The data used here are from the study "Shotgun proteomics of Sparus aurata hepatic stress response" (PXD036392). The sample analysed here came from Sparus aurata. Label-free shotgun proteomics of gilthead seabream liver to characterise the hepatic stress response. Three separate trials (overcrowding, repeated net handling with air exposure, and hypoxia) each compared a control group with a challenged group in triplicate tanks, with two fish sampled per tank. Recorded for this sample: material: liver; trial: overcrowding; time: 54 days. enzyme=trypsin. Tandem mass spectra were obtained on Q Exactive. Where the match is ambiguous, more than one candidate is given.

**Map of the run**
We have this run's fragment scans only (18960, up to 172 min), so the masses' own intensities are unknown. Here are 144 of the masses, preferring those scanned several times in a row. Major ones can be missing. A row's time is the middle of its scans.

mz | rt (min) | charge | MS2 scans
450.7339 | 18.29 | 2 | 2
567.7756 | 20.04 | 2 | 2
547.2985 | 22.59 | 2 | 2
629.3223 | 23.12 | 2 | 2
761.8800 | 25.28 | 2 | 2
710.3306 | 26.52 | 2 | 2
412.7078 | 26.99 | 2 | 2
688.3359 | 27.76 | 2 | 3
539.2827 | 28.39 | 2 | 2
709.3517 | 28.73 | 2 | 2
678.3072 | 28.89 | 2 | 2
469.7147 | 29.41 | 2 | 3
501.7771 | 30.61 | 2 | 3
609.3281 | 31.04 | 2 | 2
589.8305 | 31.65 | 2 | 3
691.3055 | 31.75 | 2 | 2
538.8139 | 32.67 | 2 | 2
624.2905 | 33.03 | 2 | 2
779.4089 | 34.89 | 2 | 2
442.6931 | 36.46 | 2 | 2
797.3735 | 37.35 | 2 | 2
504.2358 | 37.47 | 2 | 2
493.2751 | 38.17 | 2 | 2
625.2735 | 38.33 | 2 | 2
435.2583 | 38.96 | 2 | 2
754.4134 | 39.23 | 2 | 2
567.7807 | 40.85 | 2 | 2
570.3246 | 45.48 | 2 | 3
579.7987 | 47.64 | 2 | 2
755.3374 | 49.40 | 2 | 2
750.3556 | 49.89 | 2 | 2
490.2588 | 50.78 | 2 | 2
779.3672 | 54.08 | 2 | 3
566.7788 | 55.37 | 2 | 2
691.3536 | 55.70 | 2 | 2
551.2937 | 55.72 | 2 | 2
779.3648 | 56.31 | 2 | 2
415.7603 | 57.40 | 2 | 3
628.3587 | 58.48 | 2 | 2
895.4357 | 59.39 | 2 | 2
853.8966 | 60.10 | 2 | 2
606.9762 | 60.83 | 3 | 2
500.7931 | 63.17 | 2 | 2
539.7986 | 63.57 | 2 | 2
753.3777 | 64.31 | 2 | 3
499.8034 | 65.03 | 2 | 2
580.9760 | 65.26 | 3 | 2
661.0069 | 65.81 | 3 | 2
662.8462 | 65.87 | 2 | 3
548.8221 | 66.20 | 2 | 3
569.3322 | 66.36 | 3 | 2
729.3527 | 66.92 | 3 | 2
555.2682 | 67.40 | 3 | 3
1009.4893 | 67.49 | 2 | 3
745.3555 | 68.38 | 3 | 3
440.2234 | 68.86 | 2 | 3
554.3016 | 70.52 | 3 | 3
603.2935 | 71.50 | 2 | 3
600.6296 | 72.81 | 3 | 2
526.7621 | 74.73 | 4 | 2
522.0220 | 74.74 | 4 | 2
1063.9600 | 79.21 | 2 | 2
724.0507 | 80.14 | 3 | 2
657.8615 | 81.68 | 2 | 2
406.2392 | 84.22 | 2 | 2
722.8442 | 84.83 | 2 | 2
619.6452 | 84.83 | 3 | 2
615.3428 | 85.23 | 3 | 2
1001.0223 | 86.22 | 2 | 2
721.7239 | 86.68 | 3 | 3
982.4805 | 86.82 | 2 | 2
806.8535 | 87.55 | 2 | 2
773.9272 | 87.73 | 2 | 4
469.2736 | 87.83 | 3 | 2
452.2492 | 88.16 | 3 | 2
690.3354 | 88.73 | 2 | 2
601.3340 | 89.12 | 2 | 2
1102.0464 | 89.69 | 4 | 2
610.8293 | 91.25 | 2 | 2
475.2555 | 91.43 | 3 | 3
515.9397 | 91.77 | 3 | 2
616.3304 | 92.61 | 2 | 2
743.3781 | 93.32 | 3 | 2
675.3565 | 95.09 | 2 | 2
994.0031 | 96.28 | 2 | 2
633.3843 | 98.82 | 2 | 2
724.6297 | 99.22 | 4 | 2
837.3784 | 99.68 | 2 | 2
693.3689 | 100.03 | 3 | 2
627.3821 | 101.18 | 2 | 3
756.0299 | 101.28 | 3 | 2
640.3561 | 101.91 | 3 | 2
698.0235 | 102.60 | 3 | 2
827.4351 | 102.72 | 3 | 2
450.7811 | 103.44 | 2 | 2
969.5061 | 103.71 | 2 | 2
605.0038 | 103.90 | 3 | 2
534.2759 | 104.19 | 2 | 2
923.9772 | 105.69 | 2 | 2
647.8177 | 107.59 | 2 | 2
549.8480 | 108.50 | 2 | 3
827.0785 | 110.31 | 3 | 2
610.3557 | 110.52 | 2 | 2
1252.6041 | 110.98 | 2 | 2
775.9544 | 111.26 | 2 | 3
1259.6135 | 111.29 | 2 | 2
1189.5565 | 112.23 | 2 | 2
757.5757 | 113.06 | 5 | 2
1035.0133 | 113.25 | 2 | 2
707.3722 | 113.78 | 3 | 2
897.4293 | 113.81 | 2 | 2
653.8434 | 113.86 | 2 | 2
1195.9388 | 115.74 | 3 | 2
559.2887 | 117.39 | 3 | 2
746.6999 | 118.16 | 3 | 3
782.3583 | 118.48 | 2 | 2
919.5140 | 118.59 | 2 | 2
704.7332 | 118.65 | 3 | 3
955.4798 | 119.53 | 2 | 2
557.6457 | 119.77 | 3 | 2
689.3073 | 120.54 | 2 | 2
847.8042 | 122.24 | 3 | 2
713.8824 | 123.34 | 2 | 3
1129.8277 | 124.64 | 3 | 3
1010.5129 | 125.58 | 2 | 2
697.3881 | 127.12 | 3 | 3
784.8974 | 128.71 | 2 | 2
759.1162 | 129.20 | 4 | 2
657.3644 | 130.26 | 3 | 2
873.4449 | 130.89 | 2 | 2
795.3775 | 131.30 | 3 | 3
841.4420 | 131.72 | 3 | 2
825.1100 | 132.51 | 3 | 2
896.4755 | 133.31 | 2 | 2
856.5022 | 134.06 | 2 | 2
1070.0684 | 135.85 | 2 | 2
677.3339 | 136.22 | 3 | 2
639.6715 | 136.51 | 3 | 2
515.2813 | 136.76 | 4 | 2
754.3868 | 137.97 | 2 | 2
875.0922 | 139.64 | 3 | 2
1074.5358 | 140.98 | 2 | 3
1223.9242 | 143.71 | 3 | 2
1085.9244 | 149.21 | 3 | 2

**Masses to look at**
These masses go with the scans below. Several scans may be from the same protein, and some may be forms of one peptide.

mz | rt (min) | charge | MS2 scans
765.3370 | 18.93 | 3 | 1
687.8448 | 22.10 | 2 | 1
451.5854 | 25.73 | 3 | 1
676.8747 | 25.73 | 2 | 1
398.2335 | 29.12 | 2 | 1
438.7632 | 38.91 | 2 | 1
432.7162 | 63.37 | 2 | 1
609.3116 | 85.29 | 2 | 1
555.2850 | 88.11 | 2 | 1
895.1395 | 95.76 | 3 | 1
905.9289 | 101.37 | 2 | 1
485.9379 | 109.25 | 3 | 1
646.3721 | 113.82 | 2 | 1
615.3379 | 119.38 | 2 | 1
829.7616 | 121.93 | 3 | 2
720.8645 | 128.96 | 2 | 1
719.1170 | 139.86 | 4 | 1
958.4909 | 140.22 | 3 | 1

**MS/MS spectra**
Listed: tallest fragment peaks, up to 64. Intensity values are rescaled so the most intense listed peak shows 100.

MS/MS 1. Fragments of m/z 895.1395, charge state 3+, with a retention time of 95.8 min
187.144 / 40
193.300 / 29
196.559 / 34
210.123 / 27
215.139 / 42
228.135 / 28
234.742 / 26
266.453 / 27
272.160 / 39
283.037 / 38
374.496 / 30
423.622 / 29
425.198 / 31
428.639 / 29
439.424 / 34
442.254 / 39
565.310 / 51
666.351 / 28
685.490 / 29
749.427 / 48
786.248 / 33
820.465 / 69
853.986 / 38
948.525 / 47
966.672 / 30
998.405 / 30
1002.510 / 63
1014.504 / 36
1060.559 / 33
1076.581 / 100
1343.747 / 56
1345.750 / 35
Explained peaks:
- 565.310: y4
- 749.427: y6
- 820.465: y7
- 948.525: y8
- 1076.581: y9
- 1343.747: y12
- 272.160: b3
- 1014.504: b9
Interpretation: TAVIQC[Carbamidomethyl]VNQPAASPAVQQAAIQVYR (probable)

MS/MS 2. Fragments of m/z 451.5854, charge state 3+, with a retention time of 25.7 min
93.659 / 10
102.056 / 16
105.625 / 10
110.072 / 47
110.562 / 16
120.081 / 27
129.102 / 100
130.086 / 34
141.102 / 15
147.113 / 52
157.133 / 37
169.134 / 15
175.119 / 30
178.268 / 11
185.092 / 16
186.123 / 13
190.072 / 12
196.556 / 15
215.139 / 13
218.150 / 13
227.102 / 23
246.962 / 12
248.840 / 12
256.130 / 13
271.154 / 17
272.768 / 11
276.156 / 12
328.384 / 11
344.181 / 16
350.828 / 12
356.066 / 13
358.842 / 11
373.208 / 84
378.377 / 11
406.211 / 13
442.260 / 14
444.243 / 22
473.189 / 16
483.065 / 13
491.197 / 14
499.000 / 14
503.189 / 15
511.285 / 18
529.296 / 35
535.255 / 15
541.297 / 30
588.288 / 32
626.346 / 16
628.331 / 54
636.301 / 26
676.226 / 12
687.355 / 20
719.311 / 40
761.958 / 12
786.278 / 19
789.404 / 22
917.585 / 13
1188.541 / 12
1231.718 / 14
Explained peaks:
- 147.113: y1
- 276.156: y2
- 373.208: y3
- 444.243: y4
- 541.297: y5
- 271.154: y5^2
- 628.331: y6
- 186.123: b2
- 529.296: b5
- 626.346: b6
- 129.102: y1-H2O
- 130.086: y1-NH3
- 141.102: b3-H2O^2
- 511.285: b5-H2O
- 256.130: internal SPA
- 344.181: internal LET
- 102.056: imm. E
Interpretation: GKLETPVSPAPEK (secure)

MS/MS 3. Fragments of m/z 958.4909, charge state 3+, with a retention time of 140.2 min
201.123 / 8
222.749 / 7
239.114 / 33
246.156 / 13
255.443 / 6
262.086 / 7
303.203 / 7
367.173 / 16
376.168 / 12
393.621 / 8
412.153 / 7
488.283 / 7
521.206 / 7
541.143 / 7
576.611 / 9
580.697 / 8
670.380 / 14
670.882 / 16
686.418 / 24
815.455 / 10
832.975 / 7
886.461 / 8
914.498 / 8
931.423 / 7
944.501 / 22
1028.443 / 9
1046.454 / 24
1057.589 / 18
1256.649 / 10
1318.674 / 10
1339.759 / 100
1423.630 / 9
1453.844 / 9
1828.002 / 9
Explained peaks:
- 246.156: y2
- 488.283: y4
- 686.418: y6
- 815.455: y7
- 944.501: y8
- 1057.589: y9
- 1339.759: y12
- 670.380: y12^2
- 1828.002: y16
- 914.498: y16^2
- 239.114: b2
- 367.173: b3
- 1046.454: b9
- 1028.443: b9-H2O
- 376.168: internal PMF
- 670.882: y12^2 isotope
Interpretation: THQYDTNVSPMFIPGKIEEVVLEAR (probable)

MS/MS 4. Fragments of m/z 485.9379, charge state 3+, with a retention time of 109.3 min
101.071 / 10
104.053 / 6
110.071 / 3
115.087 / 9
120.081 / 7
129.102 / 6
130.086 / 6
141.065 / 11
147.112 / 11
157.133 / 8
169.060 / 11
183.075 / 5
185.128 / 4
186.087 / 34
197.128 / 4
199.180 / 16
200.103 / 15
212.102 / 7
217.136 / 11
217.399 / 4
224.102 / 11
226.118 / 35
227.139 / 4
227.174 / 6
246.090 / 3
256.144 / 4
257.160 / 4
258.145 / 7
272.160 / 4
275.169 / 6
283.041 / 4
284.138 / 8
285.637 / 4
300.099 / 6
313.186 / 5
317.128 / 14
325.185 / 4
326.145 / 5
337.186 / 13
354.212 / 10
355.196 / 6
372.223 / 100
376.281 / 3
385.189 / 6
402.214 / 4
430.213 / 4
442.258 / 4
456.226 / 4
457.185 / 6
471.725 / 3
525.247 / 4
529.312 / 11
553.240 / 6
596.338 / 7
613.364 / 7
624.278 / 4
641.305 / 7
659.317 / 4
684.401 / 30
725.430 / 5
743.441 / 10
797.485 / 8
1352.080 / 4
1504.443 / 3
Explained peaks:
- 147.112: y1
- 275.169: y2
- 372.223: y3
- 613.364: y5
- 684.401: y6
- 797.485: y7
- 186.087: b2
- 317.128: b3
- 430.213: b4
- 659.317: b7
- 129.102: y1-H2O
- 130.086: y1-NH3
- 257.160: y2-H2O
- 258.145: y2-NH3
- 354.212: y3-H2O
- 355.196: y3-NH3
- 596.338: y5-NH3
- 169.060: b2-NH3
- 300.099: b3-NH3
- 641.305: b7-H2O
- 402.214: a4
- 157.133: internal IA-CO
- 185.128: internal IA
- 200.103: internal AQ
- 226.118: internal PQ
- 246.090: internal NM
- 272.160: internal IAS
- 313.186: internal LAQ
- 101.071: imm. Q
- 104.053: imm. M
Interpretation: ANMIASALAQIPQK (secure)

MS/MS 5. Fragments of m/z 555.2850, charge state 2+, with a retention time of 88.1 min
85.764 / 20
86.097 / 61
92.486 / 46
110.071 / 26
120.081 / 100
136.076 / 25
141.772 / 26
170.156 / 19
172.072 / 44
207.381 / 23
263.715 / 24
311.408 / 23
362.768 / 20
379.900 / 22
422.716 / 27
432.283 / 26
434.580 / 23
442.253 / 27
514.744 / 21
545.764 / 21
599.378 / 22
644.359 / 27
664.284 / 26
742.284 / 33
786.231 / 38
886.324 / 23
Explained peaks:
- 432.283: y4
- 644.359: y6
- 172.072: b2
- 86.097: imm. L/I
- 120.081: imm. F
Interpretation: NGFFPDTALK (probable)

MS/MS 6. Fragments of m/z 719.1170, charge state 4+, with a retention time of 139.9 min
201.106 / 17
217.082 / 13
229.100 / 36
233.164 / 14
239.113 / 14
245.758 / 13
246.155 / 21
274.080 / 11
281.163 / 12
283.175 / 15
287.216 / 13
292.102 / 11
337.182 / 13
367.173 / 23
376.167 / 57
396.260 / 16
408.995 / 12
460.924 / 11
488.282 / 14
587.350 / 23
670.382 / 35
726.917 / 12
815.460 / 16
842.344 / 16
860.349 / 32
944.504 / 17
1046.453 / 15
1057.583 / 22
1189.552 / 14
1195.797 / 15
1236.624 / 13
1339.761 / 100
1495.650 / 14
Same neutral mass as scan 3, at another charge and at about the same time. Recurring here: that scan's b9, y2, y4, y7, y8, y9, y12 and y12^2.
Explained peaks:
- 246.155: y2
- 488.282: y4
- 587.350: y5
- 815.460: y7
- 944.504: y8
- 1057.583: y9
- 1339.761: y12
- 670.382: y12^2
- 726.917: y13^2
- 239.113: b2
- 367.173: b3
- 860.349: b7
- 1046.453: b9
- 842.344: b7-H2O
- 201.106: internal PM-CO
- 217.082: internal DT
- 229.100: internal PM
- 283.175: internal PGK
- 376.167: internal PMF
- 396.260: internal IPGK
Interpretation: THQYDTNVSPMFIPGKIEEVVLEAR (secure)

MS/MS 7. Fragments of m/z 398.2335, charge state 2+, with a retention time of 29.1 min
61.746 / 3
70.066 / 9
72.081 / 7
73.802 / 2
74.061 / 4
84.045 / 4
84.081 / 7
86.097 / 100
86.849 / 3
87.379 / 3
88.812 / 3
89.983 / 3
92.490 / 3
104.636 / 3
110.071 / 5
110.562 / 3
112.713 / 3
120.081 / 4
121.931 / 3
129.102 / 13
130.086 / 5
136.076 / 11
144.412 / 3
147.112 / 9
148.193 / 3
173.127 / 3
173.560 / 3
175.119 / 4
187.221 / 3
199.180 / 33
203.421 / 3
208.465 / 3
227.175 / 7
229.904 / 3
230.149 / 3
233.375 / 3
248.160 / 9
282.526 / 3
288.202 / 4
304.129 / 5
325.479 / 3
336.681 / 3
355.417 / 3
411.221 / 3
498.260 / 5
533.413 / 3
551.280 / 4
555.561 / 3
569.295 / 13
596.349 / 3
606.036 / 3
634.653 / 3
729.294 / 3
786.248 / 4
Explained peaks:
- 147.112: y1
- 248.160: y2
- 411.221: y3
- 498.260: y4
- 569.295: y5
- 227.175: b2
- 129.102: y1-H2O
- 130.086: y1-NH3
- 230.149: y2-H2O
- 551.280: y5-H2O
- 199.180: a2
- 74.061: imm. T
- 84.081: imm. K-NH3
- 86.097: imm. L/I
- 136.076: imm. Y
Interpretation: LLASYTK (secure)

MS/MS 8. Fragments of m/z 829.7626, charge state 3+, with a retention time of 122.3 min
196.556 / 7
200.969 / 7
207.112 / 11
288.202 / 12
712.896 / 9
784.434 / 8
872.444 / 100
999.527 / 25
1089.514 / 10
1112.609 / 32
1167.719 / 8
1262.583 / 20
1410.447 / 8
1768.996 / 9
Explained peaks:
- 288.202: y2
- 872.444: y7
- 1262.583: y11
- 784.434: b7
- 999.527: b9
- 1112.609: b10
- 207.112: a2
Interpretation: SFVISHITNILSSSEPETQELR (probable)

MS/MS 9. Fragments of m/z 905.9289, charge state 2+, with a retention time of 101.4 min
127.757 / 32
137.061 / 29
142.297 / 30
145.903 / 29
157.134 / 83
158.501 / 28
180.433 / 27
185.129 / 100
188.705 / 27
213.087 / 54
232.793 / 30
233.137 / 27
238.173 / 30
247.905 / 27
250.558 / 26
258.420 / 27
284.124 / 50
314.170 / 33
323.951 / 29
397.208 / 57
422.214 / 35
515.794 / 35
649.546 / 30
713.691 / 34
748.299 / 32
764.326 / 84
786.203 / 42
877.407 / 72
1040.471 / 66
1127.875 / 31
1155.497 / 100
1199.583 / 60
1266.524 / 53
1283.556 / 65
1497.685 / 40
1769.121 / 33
Explained peaks:
- 764.326: y6
- 877.407: y7
- 1040.471: y8
- 1155.497: y9
- 1283.556: y10
- 1497.685: y12
- 185.129: b2
- 314.170: b3
- 1266.524: y10-NH3
- 397.208: b4-H2O
- 157.134: a2
Interpretation: IAETLQDYINNEEMK (secure)

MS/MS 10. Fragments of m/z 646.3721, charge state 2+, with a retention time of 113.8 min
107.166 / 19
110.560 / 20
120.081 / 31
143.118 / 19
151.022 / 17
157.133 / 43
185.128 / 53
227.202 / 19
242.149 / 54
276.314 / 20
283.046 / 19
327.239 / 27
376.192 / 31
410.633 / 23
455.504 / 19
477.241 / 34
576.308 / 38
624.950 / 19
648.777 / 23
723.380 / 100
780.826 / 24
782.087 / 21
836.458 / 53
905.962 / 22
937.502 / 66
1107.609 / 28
Explained peaks:
- 376.192: y4
- 477.241: y5
- 576.308: y6
- 723.380: y7
- 836.458: y8
- 937.502: y9
- 1107.609: y11
- 185.128: b2
- 242.149: b3
- 157.133: a2
- 120.081: imm. F
Interpretation: LAGLTLFVTGGSR (secure)

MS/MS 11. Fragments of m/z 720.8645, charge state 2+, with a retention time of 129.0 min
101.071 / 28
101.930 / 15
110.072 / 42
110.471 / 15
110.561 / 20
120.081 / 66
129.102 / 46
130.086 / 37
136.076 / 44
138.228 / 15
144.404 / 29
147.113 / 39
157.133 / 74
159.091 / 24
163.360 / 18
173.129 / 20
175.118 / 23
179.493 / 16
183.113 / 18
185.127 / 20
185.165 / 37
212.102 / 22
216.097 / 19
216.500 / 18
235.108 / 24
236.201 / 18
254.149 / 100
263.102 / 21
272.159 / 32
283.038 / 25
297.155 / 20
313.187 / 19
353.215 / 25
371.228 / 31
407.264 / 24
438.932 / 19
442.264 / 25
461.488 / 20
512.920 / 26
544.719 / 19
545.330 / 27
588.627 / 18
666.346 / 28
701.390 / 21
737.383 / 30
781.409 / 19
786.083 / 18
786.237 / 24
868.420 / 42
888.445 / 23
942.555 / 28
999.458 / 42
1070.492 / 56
Explained peaks:
- 147.113: y1
- 407.264: y3
- 666.346: y6
- 737.383: y7
- 868.420: y8
- 999.458: y9
- 1070.492: y10
- 272.159: b3
- 371.228: b4
- 442.264: b5
- 129.102: y1-H2O
- 130.086: y1-NH3
- 254.149: b3-H2O
- 353.215: b4-H2O
- 216.097: internal AGS
- 120.081: imm. F
Interpretation: ASLVAMMAGSDFIK (secure)

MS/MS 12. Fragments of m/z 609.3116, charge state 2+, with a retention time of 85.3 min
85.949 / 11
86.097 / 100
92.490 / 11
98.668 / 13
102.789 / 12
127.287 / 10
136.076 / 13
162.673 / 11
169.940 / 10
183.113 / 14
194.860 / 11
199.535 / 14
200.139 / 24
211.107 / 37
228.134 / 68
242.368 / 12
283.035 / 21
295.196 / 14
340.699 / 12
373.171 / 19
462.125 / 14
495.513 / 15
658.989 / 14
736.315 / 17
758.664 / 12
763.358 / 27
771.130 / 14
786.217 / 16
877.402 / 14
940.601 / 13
Explained peaks:
- 763.358: y6
- 877.402: y7
- 228.134: b2
- 373.171: y3-H2O
- 211.107: b2-NH3
- 200.139: a2
- 86.097: imm. L/I
Interpretation: LNINSWVEDK (probable)

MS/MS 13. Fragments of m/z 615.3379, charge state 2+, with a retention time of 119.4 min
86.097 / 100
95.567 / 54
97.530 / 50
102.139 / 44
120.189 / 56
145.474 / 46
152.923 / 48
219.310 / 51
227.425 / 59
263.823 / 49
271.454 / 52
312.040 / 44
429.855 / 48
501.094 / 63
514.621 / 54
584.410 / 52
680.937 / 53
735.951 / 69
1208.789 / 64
Explained peaks:
- 584.410: y5
- 86.097: imm. L/I
Interpretation: YDHVMKPVIK (uncertain)

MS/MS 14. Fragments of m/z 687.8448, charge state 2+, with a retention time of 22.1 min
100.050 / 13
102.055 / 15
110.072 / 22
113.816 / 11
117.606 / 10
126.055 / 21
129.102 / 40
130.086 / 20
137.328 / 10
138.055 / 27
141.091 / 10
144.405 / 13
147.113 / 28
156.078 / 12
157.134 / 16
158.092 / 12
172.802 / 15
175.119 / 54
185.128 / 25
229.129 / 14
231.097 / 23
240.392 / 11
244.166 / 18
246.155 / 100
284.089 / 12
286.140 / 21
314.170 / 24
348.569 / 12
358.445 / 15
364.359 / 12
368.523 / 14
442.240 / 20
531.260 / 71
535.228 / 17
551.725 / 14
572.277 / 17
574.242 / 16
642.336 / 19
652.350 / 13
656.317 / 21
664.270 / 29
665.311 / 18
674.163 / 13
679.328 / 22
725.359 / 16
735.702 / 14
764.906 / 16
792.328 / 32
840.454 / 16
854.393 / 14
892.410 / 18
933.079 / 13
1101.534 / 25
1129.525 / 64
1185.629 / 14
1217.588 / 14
Explained peaks:
- 175.119: y1
- 246.155: y2
- 535.228: y4
- 664.270: y5
- 792.328: y6
- 531.260: y8^2
- 185.128: b2
- 314.170: b3
- 840.454: b7
- 1129.525: b9
- 158.092: y1-NH3
- 229.129: y2-NH3
- 157.134: a2
- 1101.534: a9
- 679.328: parent-NH3^2
- 574.242: internal RQEC[Carbamidomethyl]
- 102.055: imm. E
Interpretation: LAELRQEC[Carbamidomethyl]EAR (secure)

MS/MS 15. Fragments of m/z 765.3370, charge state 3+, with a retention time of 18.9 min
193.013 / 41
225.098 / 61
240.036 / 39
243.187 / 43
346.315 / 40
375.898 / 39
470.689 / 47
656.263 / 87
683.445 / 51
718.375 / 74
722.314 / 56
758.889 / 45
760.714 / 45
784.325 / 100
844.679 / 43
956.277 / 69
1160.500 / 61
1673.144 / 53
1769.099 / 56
Explained peaks:
- 718.375: y6
- 225.098: b2
- 656.263: b6
- 784.325: b7
Interpretation: HSQTSDQNTSSM[Oxidation]QQNQDTLK (uncertain)

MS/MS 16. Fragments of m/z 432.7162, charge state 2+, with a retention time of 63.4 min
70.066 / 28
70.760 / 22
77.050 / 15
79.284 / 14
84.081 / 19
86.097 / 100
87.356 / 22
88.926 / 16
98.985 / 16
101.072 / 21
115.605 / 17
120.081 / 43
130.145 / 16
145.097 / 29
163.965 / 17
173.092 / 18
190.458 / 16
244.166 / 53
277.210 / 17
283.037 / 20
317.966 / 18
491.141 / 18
Explained peaks:
- 244.166: y2
- 173.092: b2
- 145.097: a2
- 70.066: imm. P
- 84.081: imm. K-NH3
- 120.081: imm. F
Interpretation: TAFWDPK (probable)

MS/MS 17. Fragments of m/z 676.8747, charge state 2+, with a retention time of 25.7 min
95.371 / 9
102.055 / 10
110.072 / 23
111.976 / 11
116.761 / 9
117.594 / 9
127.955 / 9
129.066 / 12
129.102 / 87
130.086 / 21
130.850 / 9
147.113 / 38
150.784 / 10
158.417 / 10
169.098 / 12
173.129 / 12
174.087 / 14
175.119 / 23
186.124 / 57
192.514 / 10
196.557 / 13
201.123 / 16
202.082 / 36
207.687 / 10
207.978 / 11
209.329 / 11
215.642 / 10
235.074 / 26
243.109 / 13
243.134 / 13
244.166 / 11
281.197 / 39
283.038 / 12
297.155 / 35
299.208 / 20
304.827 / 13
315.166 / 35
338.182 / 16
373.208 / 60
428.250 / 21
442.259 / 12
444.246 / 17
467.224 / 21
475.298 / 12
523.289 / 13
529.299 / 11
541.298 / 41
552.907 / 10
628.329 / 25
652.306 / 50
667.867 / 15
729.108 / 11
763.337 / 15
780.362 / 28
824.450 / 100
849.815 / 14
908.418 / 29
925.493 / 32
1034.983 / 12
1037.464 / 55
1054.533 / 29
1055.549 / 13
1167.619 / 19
Same neutral mass as scan 2, in a different charge state and at about the same time. The peaks in common include scan 2's b2, b5, y1, y3, y4, y5 and y6.
Explained peaks:
- 147.113: y1
- 373.208: y3
- 444.246: y4
- 541.298: y5
- 628.329: y6
- 824.450: y8
- 925.493: y9
- 1054.533: y10
- 1167.619: y11
- 186.124: b2
- 299.208: b3
- 428.250: b4
- 529.299: b5
- 129.102: y1-H2O
- 130.086: y1-NH3
- 523.289: y5-H2O
- 169.098: b2-NH3
- 281.197: b3-H2O
- 667.867: parent-H2O^2
- 243.134: internal LE
- 102.055: imm. E
Interpretation: GKLETPVSPAPEK (secure)
Probable second peptide in the scan: NSIEQQGQEYR/2 at m/z 676.32, with y1 175.119, b2 202.082, b3 315.166, y2 338.182, y3 467.224, y5 652.306, y6 780.362, y7 908.418, y8 1037.464

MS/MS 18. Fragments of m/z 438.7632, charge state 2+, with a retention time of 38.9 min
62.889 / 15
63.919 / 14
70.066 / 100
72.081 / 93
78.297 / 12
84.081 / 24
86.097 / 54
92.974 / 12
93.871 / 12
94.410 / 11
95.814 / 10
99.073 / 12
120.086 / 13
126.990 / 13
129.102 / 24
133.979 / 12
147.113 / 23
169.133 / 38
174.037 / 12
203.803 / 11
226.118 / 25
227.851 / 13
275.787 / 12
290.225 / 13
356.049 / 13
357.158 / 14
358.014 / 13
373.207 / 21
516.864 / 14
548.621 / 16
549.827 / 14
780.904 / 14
Explained peaks: -
Interpretation: none found

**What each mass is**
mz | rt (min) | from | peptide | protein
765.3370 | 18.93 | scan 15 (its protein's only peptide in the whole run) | HSQTSDQNTSSM[Oxidation]QQNQDTLK (uncertain) | B30.2/SPRY domain-containing protein (A0A671VHW8), if the peptide is right (rests on one peptide)
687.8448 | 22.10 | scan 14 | LAELRQEC[Carbamidomethyl]EAR | sarnp
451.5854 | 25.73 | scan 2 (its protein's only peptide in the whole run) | GKLETPVSPAPEK | MACROH2A1 (rests on one peptide)
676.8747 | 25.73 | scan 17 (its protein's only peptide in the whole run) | GKLETPVSPAPEK | MACROH2A1 (rests on one peptide)
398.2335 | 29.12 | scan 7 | LLASYTK | CEL
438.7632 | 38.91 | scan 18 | unknown | -
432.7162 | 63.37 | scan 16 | TAFWDPK | AGL
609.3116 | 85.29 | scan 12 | LNINSWVEDK | Serpin B6 (A0A671Z396)
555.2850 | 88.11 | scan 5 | NGFFPDTALK | apobb.1
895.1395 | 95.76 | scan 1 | TAVIQC[Carbamidomethyl]VNQPAASPAVQQAAIQVYR | apobb.1
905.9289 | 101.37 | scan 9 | IAETLQDYINNEEMK | apobb.1
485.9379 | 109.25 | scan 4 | ANMIASALAQIPQK | UDP-glucuronosyltransferase (A0A671U414)
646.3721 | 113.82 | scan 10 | LAGLTLFVTGGSR | HSDL2
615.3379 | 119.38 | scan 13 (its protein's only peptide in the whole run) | YDHVMKPVIK (only a guess) | SPIN-DOC-like zinc-finger domain-containing protein (A0A671TPN2), if the peptide is right (rests on one peptide)
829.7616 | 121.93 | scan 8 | SFVISHITNILSSSEPETQELR | apobb.1
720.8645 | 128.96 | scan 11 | ASLVAMMAGSDFIK | DERA
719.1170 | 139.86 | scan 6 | THQYDTNVSPMFIPGKIEEVVLEAR | AGL
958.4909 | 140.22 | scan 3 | THQYDTNVSPMFIPGKIEEVVLEAR | AGL

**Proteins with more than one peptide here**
- Scans 1, 5, 8 and 9: 4 peptides of Vitellogenin domain-containing protein (apobb.1, A0A671W882). These scans cover residues 483-507, 566-587, 669-678 and 1972-1986 of its 3768 residues.
- Scans 3, 6 and 16: 2 peptides of Glycogen debranching enzyme (AGL, A0A671UB96). These scans cover residues 750-781 of its 1536 residues.